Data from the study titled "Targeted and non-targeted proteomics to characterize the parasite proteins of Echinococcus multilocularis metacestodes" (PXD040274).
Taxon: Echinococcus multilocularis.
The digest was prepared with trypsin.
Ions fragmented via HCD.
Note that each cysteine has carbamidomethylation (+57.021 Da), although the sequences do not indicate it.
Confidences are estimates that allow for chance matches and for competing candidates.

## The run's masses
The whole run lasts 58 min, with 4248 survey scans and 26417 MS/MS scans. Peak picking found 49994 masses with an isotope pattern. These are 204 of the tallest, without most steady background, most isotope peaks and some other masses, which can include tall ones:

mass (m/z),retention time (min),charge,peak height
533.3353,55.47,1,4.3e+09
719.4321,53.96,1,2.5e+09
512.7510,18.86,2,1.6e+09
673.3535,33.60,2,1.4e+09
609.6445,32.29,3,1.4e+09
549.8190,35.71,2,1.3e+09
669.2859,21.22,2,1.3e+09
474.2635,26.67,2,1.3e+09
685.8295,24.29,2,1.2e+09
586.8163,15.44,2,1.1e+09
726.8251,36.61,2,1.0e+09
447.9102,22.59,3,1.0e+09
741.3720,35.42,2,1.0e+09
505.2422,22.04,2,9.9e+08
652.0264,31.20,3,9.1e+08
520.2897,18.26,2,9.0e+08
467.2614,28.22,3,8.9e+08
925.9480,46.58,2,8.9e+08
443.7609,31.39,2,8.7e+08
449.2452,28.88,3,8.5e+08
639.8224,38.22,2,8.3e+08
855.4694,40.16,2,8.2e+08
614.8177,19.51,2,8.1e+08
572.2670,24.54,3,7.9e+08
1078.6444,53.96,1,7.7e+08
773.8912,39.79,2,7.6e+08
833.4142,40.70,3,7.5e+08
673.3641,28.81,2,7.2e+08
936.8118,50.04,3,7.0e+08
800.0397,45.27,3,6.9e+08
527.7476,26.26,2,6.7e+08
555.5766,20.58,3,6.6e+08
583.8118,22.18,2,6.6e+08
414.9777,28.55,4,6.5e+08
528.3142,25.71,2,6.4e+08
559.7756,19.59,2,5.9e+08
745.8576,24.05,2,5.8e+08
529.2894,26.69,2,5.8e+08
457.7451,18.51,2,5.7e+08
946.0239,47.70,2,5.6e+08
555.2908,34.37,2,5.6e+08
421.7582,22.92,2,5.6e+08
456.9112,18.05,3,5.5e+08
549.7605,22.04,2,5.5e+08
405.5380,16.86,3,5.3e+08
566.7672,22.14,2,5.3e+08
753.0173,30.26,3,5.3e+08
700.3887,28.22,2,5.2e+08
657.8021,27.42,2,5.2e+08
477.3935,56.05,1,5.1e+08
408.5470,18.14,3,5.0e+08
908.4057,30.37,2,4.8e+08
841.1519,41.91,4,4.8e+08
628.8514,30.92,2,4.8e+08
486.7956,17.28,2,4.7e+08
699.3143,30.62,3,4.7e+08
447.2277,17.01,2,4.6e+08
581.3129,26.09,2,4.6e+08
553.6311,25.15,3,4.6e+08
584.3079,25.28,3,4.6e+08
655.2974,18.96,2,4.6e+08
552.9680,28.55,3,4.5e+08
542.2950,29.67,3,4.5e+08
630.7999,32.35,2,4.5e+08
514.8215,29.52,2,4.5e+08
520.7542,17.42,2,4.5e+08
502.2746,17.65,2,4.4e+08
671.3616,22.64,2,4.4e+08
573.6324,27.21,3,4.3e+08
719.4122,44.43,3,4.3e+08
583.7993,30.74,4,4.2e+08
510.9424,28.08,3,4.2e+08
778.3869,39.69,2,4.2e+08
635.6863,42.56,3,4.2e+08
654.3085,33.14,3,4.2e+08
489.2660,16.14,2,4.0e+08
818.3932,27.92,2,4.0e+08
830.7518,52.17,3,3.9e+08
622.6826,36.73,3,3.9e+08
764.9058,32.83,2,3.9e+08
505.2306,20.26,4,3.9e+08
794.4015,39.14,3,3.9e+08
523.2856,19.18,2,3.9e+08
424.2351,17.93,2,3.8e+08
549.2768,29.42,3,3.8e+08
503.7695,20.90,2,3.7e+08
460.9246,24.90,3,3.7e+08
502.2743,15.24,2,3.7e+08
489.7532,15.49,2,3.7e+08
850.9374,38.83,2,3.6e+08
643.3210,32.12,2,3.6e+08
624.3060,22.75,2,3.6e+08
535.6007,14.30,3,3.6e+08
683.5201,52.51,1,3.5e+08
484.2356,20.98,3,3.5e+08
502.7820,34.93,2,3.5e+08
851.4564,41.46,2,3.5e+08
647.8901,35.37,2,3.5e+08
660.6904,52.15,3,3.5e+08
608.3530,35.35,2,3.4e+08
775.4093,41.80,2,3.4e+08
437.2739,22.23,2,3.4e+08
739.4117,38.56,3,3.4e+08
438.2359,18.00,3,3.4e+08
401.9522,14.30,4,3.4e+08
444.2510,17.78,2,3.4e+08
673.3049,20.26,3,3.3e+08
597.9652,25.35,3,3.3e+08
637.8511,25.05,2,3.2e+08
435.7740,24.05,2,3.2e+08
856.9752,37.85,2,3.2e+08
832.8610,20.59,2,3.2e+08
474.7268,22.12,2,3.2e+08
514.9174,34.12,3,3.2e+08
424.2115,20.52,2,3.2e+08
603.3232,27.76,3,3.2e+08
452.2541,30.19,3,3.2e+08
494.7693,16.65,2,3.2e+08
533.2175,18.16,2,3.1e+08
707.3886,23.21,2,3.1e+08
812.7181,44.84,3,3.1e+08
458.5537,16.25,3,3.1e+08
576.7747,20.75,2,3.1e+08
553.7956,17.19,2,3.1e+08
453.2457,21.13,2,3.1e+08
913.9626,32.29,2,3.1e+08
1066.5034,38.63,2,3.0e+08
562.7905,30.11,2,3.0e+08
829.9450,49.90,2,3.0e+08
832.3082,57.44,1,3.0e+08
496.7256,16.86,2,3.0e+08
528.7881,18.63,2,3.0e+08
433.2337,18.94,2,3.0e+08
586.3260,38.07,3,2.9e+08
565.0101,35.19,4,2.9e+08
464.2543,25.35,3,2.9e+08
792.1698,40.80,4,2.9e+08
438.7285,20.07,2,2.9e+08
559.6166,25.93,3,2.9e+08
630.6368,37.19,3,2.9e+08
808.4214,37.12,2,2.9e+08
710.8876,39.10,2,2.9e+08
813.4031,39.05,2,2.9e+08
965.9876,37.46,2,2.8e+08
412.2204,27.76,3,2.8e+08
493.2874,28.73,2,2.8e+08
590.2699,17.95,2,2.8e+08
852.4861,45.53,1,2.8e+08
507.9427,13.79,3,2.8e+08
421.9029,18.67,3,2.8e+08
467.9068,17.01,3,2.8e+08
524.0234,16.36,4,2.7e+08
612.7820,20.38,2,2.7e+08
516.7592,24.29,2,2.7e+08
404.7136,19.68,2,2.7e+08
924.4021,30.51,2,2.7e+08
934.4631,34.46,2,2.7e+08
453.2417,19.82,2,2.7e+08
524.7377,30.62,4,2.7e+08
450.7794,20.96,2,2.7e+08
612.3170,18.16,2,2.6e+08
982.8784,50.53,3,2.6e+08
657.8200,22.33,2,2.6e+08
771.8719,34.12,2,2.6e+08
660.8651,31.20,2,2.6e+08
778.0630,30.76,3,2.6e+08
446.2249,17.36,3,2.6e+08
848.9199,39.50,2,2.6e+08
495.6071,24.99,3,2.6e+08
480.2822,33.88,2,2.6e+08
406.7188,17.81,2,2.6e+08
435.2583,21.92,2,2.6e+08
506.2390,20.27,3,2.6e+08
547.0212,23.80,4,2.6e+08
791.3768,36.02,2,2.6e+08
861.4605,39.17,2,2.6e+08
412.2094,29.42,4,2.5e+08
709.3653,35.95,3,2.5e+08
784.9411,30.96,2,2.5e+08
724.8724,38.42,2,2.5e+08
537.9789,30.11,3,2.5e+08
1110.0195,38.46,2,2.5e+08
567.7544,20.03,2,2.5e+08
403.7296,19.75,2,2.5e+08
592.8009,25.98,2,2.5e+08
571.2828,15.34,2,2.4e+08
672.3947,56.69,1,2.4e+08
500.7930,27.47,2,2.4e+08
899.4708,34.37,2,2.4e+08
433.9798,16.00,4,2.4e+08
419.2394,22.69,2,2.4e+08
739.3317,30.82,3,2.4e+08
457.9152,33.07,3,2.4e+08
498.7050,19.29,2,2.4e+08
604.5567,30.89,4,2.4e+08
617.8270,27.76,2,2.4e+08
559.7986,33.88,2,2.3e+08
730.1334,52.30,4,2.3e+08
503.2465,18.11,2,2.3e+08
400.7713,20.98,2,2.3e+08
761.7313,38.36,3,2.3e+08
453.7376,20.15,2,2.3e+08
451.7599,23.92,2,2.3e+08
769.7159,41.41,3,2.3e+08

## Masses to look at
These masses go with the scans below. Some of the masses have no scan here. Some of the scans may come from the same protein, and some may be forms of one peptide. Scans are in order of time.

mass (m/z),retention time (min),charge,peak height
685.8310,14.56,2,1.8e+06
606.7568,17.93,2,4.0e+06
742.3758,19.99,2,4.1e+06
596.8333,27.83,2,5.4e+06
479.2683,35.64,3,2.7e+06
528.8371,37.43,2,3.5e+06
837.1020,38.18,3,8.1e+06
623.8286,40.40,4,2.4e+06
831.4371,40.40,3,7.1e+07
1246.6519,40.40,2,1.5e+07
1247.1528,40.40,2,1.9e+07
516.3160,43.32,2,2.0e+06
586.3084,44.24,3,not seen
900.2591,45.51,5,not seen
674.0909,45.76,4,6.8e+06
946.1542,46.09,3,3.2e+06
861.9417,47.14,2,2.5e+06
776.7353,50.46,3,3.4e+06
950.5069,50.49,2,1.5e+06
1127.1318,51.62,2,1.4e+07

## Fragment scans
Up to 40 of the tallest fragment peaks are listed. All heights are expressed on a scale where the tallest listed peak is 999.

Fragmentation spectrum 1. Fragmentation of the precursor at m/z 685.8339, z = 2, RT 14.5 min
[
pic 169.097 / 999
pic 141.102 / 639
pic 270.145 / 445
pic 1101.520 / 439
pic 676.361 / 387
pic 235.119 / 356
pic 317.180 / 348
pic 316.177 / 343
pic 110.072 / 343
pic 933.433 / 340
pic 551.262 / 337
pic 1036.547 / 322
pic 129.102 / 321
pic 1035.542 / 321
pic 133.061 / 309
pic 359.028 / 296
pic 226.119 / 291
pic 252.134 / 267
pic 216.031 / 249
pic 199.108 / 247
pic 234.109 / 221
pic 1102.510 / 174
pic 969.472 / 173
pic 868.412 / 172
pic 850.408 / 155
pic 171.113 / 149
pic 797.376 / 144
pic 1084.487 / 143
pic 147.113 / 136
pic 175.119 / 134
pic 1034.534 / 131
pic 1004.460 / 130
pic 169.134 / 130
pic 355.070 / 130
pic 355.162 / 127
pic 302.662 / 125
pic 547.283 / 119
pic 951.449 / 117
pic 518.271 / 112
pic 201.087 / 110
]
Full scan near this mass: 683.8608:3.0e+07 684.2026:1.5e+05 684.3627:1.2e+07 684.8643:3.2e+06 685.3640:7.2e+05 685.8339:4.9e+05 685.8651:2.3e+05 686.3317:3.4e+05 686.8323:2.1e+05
Labelled peaks: y1 = 133.061 | y2 = 234.109 | y5 = 547.283 | y9 = 933.433 | y10 = 1004.460 | y11 = 1101.520 | y11++ = 551.262 | b2 = 169.097 | b3 = 270.145 | y11-NH3 = 1084.487 | b3-H2O = 252.134 | a2 = 141.102 | int PT-CO = 171.113 | int PT = 199.108 | int EA = 201.087 | int PAG = 226.119 | int PAGE = 355.162
Hits:
1. APTPAGEEANKATN | near certain, 99%
From: Cysteine and histidine rich domain containing protein (EmuJ_001118900, A0A068YMN5)

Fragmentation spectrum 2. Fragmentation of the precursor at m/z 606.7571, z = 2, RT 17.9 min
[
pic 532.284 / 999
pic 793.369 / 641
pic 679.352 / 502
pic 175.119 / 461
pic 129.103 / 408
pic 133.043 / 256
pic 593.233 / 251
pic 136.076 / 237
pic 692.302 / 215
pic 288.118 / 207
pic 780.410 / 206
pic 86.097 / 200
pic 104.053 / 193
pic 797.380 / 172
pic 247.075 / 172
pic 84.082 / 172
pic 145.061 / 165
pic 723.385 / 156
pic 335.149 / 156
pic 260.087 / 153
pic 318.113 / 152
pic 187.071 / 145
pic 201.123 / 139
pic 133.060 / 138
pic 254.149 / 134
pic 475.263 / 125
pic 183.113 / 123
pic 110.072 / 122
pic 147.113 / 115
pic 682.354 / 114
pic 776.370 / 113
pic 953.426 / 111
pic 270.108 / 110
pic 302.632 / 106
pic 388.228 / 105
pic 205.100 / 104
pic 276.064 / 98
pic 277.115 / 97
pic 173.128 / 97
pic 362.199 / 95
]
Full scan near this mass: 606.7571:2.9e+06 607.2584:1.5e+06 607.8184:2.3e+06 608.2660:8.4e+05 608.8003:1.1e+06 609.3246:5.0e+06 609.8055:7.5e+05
Labelled peaks: y1 = 175.119 | y3 = 388.228 | y4 = 475.263 | y5 = 532.284 | y6 = 679.352 | y8 = 953.426 | b2 = 145.061 | b3 = 260.087 | y7-NH3 = 776.370 | C(cam) immonium = 133.043
Hits:
1. SGDCNFGSNVR | near certain, 99%
From: Tubulin-specific chaperone D (A0A068Y941)

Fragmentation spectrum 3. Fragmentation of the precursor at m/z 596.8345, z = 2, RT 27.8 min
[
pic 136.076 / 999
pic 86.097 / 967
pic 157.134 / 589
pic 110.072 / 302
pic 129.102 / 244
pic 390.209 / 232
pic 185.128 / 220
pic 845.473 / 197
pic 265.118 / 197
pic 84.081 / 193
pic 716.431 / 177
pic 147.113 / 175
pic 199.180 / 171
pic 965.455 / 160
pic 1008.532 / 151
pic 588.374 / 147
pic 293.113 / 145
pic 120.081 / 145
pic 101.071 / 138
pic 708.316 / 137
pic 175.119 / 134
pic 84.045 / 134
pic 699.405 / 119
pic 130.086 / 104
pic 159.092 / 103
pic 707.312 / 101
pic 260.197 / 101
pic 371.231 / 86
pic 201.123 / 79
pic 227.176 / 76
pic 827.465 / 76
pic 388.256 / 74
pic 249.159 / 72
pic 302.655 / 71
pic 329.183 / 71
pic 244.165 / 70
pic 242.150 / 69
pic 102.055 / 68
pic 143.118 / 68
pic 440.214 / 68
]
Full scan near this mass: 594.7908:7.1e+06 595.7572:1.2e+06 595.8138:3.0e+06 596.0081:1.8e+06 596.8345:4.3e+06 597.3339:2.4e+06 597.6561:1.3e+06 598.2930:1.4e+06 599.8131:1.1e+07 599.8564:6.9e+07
Labelled peaks: y1 = 147.113 | y2 = 260.197 | y3 = 388.256 | y5 = 588.374 | y6 = 716.431 | y7 = 845.473 | y8 = 1008.532 | b2 = 185.128 | y1-H2O = 129.102 | y1-NH3 = 130.086 | y3-NH3 = 371.231 | y6-NH3 = 699.405 | y7-H2O = 827.465 | a2 = 157.134 | int SL = 201.123 | int LQ = 242.150 | int YE-CO = 265.118 | int YE = 293.113 | int QSL = 329.183 | E-H2O immonium = 84.045 | K-NH3 immonium = 84.081 | L/I immonium = 86.097 | Q immonium = 101.071 | E immonium = 102.055 | Y immonium = 136.076
Hits:
1. ALYEQSLQIK | near certain, 99%
From: Cop9 signalosome complex subunit 2 (EmuJ_000119600, A0A087VZ03)

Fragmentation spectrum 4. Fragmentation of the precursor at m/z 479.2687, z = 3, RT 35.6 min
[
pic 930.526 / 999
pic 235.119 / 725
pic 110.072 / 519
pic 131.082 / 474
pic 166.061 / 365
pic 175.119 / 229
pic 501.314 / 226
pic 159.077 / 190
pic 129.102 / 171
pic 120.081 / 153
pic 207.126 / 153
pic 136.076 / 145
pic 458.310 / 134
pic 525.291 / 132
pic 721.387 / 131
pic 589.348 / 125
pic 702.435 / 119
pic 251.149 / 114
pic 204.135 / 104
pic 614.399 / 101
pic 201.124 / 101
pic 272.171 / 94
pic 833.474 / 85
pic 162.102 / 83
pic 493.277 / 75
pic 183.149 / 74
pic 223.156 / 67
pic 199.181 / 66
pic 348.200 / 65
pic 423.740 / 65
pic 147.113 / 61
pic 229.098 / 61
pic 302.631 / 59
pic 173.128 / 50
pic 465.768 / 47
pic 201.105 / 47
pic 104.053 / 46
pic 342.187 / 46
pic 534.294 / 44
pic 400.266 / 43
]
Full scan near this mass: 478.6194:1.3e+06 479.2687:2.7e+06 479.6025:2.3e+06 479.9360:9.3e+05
Labelled peaks: y1 = 175.119 | y4 = 458.310 | y5 = 589.348 | y6 = 702.435 | y7 = 833.474 | y8 = 930.526 | y8++ = 465.768 | y9++ = 534.294 | b2 = 159.077 | a2 = 131.082 | int PH-CO = 207.126 | int PH = 235.119 | int PMI = 342.187 | int IPH = 348.200 | M immonium = 104.053 | H immonium = 110.072
Hits:
1. SAIPHPMIMGIIR | near certain, 99%
From: Cop9 signalosome complex subunit 2 (EmuJ_000119600, A0A087VZ03)

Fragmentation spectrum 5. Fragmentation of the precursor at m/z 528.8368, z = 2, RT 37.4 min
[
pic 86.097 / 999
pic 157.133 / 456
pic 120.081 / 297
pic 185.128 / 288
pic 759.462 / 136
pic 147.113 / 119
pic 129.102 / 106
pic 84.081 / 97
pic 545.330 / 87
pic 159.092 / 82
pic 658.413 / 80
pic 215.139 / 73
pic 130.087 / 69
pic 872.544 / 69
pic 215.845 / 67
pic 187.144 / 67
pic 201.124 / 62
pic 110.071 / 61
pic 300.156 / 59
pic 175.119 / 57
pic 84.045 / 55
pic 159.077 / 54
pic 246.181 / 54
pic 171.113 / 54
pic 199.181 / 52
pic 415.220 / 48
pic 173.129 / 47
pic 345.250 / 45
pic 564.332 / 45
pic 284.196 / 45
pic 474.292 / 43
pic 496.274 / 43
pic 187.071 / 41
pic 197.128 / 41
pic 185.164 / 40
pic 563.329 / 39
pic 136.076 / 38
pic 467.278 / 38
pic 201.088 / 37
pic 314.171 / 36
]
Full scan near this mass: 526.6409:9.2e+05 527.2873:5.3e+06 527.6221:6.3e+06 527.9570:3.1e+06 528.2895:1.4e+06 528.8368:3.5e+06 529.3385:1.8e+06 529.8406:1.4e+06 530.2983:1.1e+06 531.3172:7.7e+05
Labelled peaks: y1 = 147.113 | y2 = 246.181 | y3 = 345.250 | y4 = 474.292 | y5 = 545.330 | y6 = 658.413 | y7 = 759.462 | y8 = 872.544 | b2 = 185.128 | y1-H2O = 129.102 | y1-NH3 = 130.087 | a2 = 157.133 | int LT-CO = 187.144 | int LT-H2O = 197.128 | int AE = 201.088 | int LT = 215.139 | int AEV = 300.156 | int LAE = 314.171 | int TLAE = 415.220 | E-H2O immonium = 84.045 | K-NH3 immonium = 84.081 | L/I immonium = 86.097
Hits:
1. ALLTLAEVVK | near certain, 99%
From: Tubulin-specific chaperone D (A0A068Y941)

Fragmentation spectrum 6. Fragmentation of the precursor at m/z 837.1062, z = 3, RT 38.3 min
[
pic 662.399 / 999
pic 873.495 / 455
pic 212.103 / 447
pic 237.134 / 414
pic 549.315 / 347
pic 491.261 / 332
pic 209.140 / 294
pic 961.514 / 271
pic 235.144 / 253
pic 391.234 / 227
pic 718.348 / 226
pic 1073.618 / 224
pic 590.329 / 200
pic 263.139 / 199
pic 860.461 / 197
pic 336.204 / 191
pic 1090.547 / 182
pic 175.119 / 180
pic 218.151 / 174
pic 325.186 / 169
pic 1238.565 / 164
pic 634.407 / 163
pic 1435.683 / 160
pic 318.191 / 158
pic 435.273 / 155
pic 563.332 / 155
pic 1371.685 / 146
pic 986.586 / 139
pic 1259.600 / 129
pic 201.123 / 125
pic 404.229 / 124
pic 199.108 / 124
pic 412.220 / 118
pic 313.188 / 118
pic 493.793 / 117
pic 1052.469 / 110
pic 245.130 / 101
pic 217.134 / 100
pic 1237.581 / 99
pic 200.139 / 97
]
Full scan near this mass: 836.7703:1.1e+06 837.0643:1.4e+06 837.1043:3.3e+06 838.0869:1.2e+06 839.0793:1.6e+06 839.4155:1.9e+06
Labelled peaks: y2 = 218.151 | y3 = 404.229 | y4 = 491.261 | y5 = 590.329 | y8 = 860.461 | y9 = 961.514 | y10 = 1090.547 | y11 = 1237.581 | y13 = 1435.683 | y13++ = 718.348 | b2 = 237.134 | b3 = 336.204 | b4 = 435.273 | b5 = 549.315 | b6 = 662.399 | b8 = 873.495 | b9 = 986.586 | b9++ = 493.793 | b10 = 1073.618 | y2-H2O = 200.139 | y2-NH3 = 201.123 | y13-CH4SO = 1371.685 | b3-H2O = 318.191 | a2 = 209.140 | a6 = 634.407 | int PT = 199.108 | int PN = 212.103 | int VVN = 313.188 | int NLP = 325.186 | int PNLS = 412.220
Hits:
1. HVVVNLPNLSPTM(+15.99)ETGNVVSWAK with an M+1 precursor | near certain, 99%
From: Acetyltransferase component of pyruvate dehydrogenase complex (EmuJ_000321550, A0A068XV20)

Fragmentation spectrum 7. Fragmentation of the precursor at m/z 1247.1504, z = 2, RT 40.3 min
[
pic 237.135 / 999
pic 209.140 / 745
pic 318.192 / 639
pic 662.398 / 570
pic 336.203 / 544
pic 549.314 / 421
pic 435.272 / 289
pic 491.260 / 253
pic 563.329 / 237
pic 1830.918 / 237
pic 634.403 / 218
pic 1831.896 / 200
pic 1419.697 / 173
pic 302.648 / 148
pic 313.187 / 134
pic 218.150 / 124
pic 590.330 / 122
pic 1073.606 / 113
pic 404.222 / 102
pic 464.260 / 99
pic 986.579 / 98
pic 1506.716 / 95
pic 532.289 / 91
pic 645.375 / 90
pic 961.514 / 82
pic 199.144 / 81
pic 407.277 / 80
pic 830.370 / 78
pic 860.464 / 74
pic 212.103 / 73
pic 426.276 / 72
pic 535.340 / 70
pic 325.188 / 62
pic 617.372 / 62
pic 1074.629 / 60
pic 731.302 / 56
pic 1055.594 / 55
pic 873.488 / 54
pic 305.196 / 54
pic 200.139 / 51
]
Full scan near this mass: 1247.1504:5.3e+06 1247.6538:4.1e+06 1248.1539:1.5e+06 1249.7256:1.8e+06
Labelled peaks: y2 = 218.150 | y4 = 491.260 | y5 = 590.330 | y8 = 860.464 | y9 = 961.514 | y13 = 1419.697 | y14 = 1506.716 | y17 = 1830.918 | b2 = 237.135 | b3 = 336.203 | b4 = 435.272 | b5 = 549.314 | b6 = 662.398 | b8 = 873.488 | b9 = 986.579 | b10 = 1073.606 | y2-H2O = 200.139 | b3-H2O = 318.192 | b5-NH3 = 532.289 | b6-NH3 = 645.375 | b10-H2O = 1055.594 | a2 = 209.140 | a4 = 407.277 | a6 = 634.403 | int VV = 199.144 | int PN = 212.103 | int VVN = 313.187 | int NLP = 325.188
Hits:
1. HVVVNLPNLSPTMETGNVVSWAK with an M+1 precursor | near certain, 99%
From: Acetyltransferase component of pyruvate dehydrogenase complex (EmuJ_000321550, A0A068XV20)

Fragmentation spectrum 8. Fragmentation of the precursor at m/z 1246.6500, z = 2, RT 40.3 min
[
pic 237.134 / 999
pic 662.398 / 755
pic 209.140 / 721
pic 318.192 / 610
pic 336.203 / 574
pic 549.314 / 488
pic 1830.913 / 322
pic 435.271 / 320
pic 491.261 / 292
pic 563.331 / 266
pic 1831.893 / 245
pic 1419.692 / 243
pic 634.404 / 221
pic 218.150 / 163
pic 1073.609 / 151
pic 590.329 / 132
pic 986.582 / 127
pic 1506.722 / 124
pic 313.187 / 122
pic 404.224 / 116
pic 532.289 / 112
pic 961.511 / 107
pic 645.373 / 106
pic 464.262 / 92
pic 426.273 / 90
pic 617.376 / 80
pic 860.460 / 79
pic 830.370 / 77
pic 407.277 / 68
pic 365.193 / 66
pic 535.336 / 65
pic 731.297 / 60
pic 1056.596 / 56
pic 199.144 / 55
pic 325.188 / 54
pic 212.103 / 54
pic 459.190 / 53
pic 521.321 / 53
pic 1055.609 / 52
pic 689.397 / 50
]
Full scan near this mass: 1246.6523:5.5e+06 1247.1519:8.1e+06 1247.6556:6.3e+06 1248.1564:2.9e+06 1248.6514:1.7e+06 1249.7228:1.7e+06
Labelled peaks: y2 = 218.150 | y3 = 404.224 | y4 = 491.261 | y5 = 590.329 | y6 = 689.397 | y8 = 860.460 | y9 = 961.511 | y13 = 1419.692 | y14 = 1506.722 | y17 = 1830.913 | b2 = 237.134 | b3 = 336.203 | b4 = 435.271 | b5 = 549.314 | b6 = 662.398 | b9 = 986.582 | b10 = 1073.609 | b3-H2O = 318.192 | b5-NH3 = 532.289 | b6-NH3 = 645.373 | a2 = 209.140 | a4 = 407.277 | a5 = 521.321 | a6 = 634.404 | int VV = 199.144 | int PN = 212.103 | int VVN = 313.187 | int NLP = 325.188 | int VVNL = 426.273 | int PTME = 459.190
Hits:
1. HVVVNLPNLSPTMETGNVVSWAK | near certain, 99%
From: Acetyltransferase component of pyruvate dehydrogenase complex (EmuJ_000321550, A0A068XV20)

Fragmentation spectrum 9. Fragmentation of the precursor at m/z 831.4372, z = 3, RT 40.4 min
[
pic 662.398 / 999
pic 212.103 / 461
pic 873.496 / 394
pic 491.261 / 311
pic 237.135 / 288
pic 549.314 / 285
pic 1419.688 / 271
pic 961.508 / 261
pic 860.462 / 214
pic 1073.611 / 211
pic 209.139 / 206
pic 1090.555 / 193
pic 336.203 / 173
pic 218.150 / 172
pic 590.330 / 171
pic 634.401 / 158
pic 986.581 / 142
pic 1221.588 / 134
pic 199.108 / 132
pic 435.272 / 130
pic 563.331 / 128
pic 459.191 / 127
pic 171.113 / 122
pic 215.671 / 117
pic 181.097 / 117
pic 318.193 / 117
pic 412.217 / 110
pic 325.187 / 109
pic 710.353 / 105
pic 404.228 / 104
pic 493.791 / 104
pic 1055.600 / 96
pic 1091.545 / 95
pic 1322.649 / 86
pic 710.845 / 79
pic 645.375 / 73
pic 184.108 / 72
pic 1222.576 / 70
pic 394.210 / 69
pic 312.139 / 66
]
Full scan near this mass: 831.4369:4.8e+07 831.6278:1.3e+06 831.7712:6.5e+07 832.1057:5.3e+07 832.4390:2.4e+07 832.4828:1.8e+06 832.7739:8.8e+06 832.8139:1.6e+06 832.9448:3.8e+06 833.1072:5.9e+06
The same neutral mass as scan 8, at another charge and at about the same time. Recurring here: that scan's b10, y2, y3, y4, y5, y8, y9 and y13.
Labelled peaks: y2 = 218.150 | y3 = 404.228 | y4 = 491.261 | y5 = 590.330 | y8 = 860.462 | y9 = 961.508 | y10 = 1090.555 | y11 = 1221.588 | y12 = 1322.649 | y13 = 1419.688 | y13++ = 710.353 | b2 = 237.135 | b3 = 336.203 | b4 = 435.272 | b5 = 549.314 | b6 = 662.398 | b8 = 873.496 | b9 = 986.581 | b9++ = 493.791 | b10 = 1073.611 | b3-H2O = 318.193 | b6-NH3 = 645.375 | b10-H2O = 1055.600 | a2 = 209.139 | a6 = 634.401 | int PT-CO = 171.113 | int PT-H2O = 181.097 | int PN-CO = 184.108 | int PT = 199.108 | int PN = 212.103 | int NLP = 325.187 | int PNLS = 412.217 | int PTME = 459.191
Hits:
1. HVVVNLPNLSPTMETGNVVSWAK | near certain, 99%
From: Acetyltransferase component of pyruvate dehydrogenase complex (EmuJ_000321550, A0A068XV20)

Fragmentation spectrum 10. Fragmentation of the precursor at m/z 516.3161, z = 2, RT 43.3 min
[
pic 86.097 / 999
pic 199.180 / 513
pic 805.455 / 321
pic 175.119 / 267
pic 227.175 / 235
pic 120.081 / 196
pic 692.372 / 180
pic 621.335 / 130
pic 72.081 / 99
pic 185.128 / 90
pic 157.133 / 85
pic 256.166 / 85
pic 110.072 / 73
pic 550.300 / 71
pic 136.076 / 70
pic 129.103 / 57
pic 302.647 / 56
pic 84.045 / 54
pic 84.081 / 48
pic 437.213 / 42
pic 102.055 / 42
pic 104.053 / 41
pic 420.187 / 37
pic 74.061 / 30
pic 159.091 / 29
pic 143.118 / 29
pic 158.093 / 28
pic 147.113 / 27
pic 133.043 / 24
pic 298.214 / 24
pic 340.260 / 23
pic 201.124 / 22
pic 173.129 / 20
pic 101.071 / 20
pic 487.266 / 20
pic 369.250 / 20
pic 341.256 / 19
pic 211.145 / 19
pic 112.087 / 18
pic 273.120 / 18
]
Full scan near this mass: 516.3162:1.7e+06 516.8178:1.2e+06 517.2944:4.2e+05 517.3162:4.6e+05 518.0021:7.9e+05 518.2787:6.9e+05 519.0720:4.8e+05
Labelled peaks: y1 = 175.119 | y3 = 437.213 | y4 = 550.300 | y5 = 621.335 | y6 = 692.372 | y7 = 805.455 | b2 = 227.175 | b3 = 340.260 | y1-NH3 = 158.093 | y2-NH3 = 273.120 | y3-NH3 = 420.187 | a2 = 199.180 | int LA-CO = 157.133 | int LA = 185.128 | int LAA = 256.166 | int ILA = 298.214 | int ILAA = 369.250 | L/I immonium = 86.097 | R-NH3 immonium = 112.087 | F immonium = 120.081
Hits:
1. LILAALFDR | near certain, 99%
From: Tubulin-specific chaperone D (A0A068Y941)

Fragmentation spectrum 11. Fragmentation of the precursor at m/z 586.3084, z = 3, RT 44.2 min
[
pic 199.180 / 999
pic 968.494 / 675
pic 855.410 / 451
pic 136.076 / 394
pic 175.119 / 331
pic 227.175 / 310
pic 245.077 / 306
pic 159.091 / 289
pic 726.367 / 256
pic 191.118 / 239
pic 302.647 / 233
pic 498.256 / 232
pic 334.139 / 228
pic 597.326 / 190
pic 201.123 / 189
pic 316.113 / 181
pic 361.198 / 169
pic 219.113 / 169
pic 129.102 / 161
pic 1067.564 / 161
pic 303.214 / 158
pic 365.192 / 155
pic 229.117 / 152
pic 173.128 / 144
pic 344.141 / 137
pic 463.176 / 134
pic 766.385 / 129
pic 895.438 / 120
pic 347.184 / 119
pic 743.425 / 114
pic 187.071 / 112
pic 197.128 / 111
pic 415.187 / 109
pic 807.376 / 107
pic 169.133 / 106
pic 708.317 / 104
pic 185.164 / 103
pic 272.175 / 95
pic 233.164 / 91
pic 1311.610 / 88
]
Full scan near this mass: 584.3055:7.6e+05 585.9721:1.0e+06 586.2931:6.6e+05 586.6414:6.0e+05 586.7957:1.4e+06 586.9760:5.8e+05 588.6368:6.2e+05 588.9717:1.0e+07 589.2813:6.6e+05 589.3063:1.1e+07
Labelled peaks: y1 = 175.119 | y2 = 361.198 | y3 = 498.256 | y4 = 597.326 | y5 = 726.367 | y6 = 855.410 | y7 = 968.494 | y8 = 1067.564 | b2 = 227.175 | a2 = 199.180 | int AD = 187.071 | int FA-CO = 191.118 | int EV-CO = 201.123 | int FA = 219.113 | int EV = 229.117 | int DE = 245.077 | int ADE = 316.113 | int FAD = 334.139 | W immonium = 159.091
Hits:
1. IIFADEVLEEVHWR with an M+1 precursor | near certain, 99%
From: Tubulin-specific chaperone D (A0A068Y941)

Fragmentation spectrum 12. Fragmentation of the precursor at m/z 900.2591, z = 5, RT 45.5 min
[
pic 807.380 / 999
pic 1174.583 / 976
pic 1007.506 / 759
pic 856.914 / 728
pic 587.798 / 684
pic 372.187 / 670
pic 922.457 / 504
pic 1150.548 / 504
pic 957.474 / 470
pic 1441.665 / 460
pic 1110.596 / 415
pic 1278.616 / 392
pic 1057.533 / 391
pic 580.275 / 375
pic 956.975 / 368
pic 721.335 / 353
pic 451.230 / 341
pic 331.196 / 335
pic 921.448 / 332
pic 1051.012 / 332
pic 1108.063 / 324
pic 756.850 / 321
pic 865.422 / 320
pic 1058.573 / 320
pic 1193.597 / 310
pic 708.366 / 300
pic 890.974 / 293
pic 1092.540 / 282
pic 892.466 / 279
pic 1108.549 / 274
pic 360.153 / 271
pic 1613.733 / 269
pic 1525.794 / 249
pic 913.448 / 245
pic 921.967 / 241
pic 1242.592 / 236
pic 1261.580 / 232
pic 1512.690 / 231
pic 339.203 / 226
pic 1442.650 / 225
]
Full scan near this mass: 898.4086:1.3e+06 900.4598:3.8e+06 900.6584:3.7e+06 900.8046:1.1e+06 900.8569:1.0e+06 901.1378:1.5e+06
Labelled peaks: y3 = 451.230 | y4 = 580.275 | y5 = 708.366 | y7 = 922.457 | y9 = 1150.548 | y10 = 1278.616 | y11 = 1441.665 | y11++ = 721.335 | y12 = 1512.690 | y12++ = 756.850 | y13 = 1613.733 | y13++ = 807.380 | y14++ = 856.914 | y15++ = 913.448 | y16++ = 956.975 | y17++ = 1007.506 | y19++ = 1092.540 | b4 = 372.187 | b19++ = 1051.012 | y10-NH3 = 1261.580 | int PQI = 339.203 | int PFD = 360.153 | y16++ isotope = 957.474
Hits:
1. SGINPFDSPETKPYKVDPQIVAVTSLVTAYQNNDVKEFER with an M+1 precursor | very likely, 90%
From: Cop9 signalosome complex subunit 2 (EmuJ_000119600, A0A087VZ03)

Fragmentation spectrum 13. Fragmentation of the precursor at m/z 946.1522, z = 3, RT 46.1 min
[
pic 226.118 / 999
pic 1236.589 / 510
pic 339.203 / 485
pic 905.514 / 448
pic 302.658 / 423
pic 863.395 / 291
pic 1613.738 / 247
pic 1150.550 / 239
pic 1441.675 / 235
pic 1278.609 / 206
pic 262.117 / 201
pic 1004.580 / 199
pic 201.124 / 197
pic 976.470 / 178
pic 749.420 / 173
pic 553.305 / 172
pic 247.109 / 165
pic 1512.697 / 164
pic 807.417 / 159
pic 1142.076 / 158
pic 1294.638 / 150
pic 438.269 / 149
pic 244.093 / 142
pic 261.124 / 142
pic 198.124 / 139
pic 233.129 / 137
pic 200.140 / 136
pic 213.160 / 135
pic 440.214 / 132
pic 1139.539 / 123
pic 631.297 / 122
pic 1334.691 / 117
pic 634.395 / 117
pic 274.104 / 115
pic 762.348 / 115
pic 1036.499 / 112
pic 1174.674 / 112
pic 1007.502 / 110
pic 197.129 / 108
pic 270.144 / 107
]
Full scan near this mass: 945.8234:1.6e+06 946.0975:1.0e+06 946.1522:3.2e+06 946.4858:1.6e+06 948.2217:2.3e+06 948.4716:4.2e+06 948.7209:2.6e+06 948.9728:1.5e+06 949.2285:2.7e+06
Labelled peaks: y3++ = 226.118 | y8 = 1036.499 | y9 = 1150.550 | y10 = 1278.609 | y11 = 1441.675 | y12 = 1512.697 | y13 = 1613.738 | y17++ = 1007.502 | y20++ = 1142.076 | b4 = 440.214 | b5 = 553.305 | y10-NH3++ = 631.297 | b9-H2O = 905.514 | int PQI = 339.203 | int PQIV = 438.269
Hits:
1. VDPQIVAVTSLVTAYQNNDVKEFER with an M+1 precursor | very likely, 90%
From: Cop9 signalosome complex subunit 2 (EmuJ_000119600, A0A087VZ03)

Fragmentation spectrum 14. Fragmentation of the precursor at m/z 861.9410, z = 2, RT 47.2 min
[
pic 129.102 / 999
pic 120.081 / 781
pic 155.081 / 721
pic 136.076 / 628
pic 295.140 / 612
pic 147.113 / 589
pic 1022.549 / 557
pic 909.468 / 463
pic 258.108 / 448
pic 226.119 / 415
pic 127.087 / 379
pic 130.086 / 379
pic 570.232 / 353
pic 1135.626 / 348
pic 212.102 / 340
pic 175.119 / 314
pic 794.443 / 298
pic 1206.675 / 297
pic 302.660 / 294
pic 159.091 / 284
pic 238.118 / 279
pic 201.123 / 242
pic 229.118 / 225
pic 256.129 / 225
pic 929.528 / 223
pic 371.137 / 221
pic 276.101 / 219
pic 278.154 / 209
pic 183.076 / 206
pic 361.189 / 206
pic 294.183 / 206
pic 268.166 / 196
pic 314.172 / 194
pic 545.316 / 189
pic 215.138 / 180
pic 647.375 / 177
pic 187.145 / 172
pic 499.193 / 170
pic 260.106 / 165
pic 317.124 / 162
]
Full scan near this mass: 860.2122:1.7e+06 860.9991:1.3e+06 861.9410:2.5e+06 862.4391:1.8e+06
Labelled peaks: y1 = 147.113 | y6 = 647.375 | y7 = 794.443 | y8 = 909.468 | y9 = 1022.549 | y10 = 1135.626 | y11 = 1206.675 | b3 = 258.108 | y1-H2O = 129.102 | y1-NH3 = 130.086 | b2-H2O = 183.076 | b4-H2O = 371.137 | b5-H2O = 499.193 | b6-H2O = 570.232 | int AGM = 260.106 | F immonium = 120.081
Hits:
1. EAGMQALLDFSSNLVK | near certain, 99%
From: Tubulin-specific chaperone D (A0A068Y941)

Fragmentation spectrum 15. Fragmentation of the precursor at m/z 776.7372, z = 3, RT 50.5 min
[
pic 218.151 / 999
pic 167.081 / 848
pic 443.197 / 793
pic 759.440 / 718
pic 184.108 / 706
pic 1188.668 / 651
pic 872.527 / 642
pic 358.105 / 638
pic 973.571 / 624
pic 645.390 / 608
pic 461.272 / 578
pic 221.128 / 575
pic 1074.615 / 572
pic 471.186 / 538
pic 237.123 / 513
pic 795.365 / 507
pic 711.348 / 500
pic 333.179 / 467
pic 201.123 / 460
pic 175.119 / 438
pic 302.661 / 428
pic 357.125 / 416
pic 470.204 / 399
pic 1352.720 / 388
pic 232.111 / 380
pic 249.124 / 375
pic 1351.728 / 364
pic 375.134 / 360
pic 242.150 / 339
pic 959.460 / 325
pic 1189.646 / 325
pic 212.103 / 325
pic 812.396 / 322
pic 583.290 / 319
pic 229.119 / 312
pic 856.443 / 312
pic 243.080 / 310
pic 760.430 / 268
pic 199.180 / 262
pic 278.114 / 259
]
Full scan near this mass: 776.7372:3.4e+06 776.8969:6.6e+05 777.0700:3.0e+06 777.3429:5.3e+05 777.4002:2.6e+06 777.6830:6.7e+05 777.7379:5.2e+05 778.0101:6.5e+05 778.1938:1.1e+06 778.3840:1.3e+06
Labelled peaks: y2 = 218.151 | y3 = 333.179 | y4 = 461.272 | y6 = 645.390 | y7 = 759.440 | y8 = 872.527 | y9 = 973.571 | y10 = 1074.615 | y11 = 1188.668 | y12 = 1351.728 | b3 = 375.134 | y2-NH3 = 201.123 | b2-NH3 = 243.080 | b3-H2O = 357.125 | b3-NH3 = 358.105 | b4-H2O = 470.204 | b4-NH3 = 471.186 | b5-H2O = 583.290 | b6-H2O = 711.348 | b7-H2O = 812.396 | b8-H2O = 959.460 | a2 = 232.111 | int TF-CO = 221.128 | int DL = 229.119 | int LQ = 242.150 | int TF = 249.124 | int YN = 278.114
Hits:
1. QMDLLQTFYNTTLNALKDAK | near certain, 99%
From: Cop9 signalosome complex subunit 2 (EmuJ_000119600, A0A087VZ03)

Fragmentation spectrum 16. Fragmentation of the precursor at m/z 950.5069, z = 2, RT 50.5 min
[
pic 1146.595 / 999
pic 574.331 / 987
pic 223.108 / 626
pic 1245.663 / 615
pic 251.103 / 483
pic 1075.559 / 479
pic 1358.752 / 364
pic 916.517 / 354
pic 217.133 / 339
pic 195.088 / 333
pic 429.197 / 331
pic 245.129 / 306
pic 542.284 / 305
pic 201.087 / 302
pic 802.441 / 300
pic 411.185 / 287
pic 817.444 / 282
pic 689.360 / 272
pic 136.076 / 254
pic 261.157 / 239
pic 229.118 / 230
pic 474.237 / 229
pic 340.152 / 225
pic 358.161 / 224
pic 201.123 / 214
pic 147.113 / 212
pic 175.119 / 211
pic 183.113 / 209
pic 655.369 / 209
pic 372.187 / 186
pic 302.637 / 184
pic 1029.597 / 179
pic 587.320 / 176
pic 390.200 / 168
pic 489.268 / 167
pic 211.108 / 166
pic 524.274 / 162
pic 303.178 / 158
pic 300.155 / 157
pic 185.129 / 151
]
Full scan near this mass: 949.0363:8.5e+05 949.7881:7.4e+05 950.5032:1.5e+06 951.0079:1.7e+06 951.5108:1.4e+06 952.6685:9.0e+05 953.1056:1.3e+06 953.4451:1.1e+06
Labelled peaks: y1 = 175.119 | y3 = 303.178 | y6 = 574.331 | y7 = 689.360 | y8 = 802.441 | y10 = 1075.559 | y11 = 1146.595 | y12 = 1245.663 | y13 = 1358.752 | b2 = 229.118 | b3 = 358.161 | b4 = 429.197 | b5 = 542.284 | b6 = 655.369 | b2-H2O = 211.108 | b3-H2O = 340.152 | b4-H2O = 411.185 | b5-H2O = 524.274 | a2 = 201.123 | int AL = 185.129 | int EA = 201.087 | int VEA = 300.155
Hits:
1. EVEALLVACILDGTIAGR | very likely, 90%
From: Cop9 signalosome complex subunit 2 (EmuJ_000119600, A0A087VZ03)

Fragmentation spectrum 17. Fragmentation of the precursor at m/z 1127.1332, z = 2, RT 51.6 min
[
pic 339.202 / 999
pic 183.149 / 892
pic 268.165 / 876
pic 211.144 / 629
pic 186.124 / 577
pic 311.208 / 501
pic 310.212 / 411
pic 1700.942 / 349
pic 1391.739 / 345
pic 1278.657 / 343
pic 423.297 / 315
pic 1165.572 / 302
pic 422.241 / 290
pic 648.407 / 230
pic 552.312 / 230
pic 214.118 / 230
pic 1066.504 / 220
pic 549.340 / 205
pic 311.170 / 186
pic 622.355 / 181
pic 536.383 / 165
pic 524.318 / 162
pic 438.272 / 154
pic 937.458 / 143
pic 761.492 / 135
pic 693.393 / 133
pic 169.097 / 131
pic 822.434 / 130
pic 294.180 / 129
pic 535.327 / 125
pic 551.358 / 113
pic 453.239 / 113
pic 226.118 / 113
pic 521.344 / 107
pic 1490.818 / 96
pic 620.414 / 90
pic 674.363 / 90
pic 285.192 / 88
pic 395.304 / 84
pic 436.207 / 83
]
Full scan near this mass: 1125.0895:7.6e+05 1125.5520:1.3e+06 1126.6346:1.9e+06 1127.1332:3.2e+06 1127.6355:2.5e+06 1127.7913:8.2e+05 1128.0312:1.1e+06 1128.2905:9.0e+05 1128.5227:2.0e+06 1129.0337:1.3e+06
Labelled peaks: y2 = 294.180 | y4 = 422.241 | y5 = 535.327 | y6 = 622.355 | y7 = 693.393 | y8 = 822.434 | y9 = 937.458 | y10 = 1066.504 | y11 = 1165.572 | y12 = 1278.657 | y13 = 1391.739 | y14 = 1490.818 | y16 = 1700.942 | b2 = 214.118 | b3 = 311.170 | b6 = 552.312 | a2 = 186.124 | a6 = 524.318 | int GAP = 226.118 | int PIG = 268.165 | int VPI = 310.212 | int PIGA = 339.202 | int PLVI = 423.297 | int PLVII = 536.383 | int PIGAPL = 549.340
Hits:
1. NVPIGAPLVIIVEDEASIGAFK with an M+1 precursor | near certain, 99%
From: Acetyltransferase component of pyruvate dehydrogenase complex (EmuJ_000321550, A0A068XV20)

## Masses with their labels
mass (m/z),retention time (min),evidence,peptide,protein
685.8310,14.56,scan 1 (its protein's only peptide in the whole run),APTPAGEEANKATN,Cysteine and histidine rich domain containing protein (A0A068YMN5) (rests on one peptide)
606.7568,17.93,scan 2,SGDCNFGSNVR,Tubulin-specific chaperone D (A0A068Y941)
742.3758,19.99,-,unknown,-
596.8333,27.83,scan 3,ALYEQSLQIK,Cop9 signalosome complex subunit 2 (A0A087VZ03)
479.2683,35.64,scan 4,SAIPHPMIMGIIR,Cop9 signalosome complex subunit 2 (A0A087VZ03)
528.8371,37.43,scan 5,ALLTLAEVVK,Tubulin-specific chaperone D (A0A068Y941)
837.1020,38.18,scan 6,HVVVNLPNLSPTM(+15.99)ETGNVVSWAK with an M+1 precursor,Acetyltransferase component of pyruvate dehydrogenase complex (A0A068XV20)
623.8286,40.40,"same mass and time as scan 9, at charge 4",HVVVNLPNLSPTMETGNVVSWAK,Acetyltransferase component of pyruvate dehydrogenase complex (A0A068XV20)
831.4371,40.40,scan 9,HVVVNLPNLSPTMETGNVVSWAK,Acetyltransferase component of pyruvate dehydrogenase complex (A0A068XV20)
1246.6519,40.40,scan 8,HVVVNLPNLSPTMETGNVVSWAK,Acetyltransferase component of pyruvate dehydrogenase complex (A0A068XV20)
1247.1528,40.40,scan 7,HVVVNLPNLSPTMETGNVVSWAK with an M+1 precursor,Acetyltransferase component of pyruvate dehydrogenase complex (A0A068XV20)
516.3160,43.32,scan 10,LILAALFDR,Tubulin-specific chaperone D (A0A068Y941)
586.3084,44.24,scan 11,IIFADEVLEEVHWR with an M+1 precursor,Tubulin-specific chaperone D (A0A068Y941)
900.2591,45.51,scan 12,SGINPFDSPETKPYKVDPQIVAVTSLVTAYQNNDVKEFER with an M+1 precursor,Cop9 signalosome complex subunit 2 (A0A087VZ03)
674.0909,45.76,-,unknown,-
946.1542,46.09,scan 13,VDPQIVAVTSLVTAYQNNDVKEFER with an M+1 precursor,Cop9 signalosome complex subunit 2 (A0A087VZ03)
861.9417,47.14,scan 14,EAGMQALLDFSSNLVK,Tubulin-specific chaperone D (A0A068Y941)
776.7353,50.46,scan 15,QMDLLQTFYNTTLNALKDAK,Cop9 signalosome complex subunit 2 (A0A087VZ03)
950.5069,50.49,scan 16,EVEALLVACILDGTIAGR,Cop9 signalosome complex subunit 2 (A0A087VZ03)
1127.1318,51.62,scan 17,NVPIGAPLVIIVEDEASIGAFK with an M+1 precursor,Acetyltransferase component of pyruvate dehydrogenase complex (A0A068XV20)

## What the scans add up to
- Scans 2, 5, 10, 11 and 14: 5 peptides of Tubulin-specific chaperone D (A0A068Y941). These scans cover residues 464-474, 504-512, 809-818, 860-875 and 934-947 of its 1177 residues.
- Scans 3, 4, 12, 13, 15 and 16: 6 peptides of Cop9 signalosome complex subunit 2 (EmuJ_000119600, A0A087VZ03). These scans cover residues 126-145, 218-240, 291-330 and 386-403 of its 451 residues.
- Scans 6, 7, 8, 9 and 17: 2 peptides of Acetyltransferase component of pyruvate dehydrogenase complex (EmuJ_000321550, A0A068XV20). These scans cover residues 66-88 and 131-152 of its 499 residues.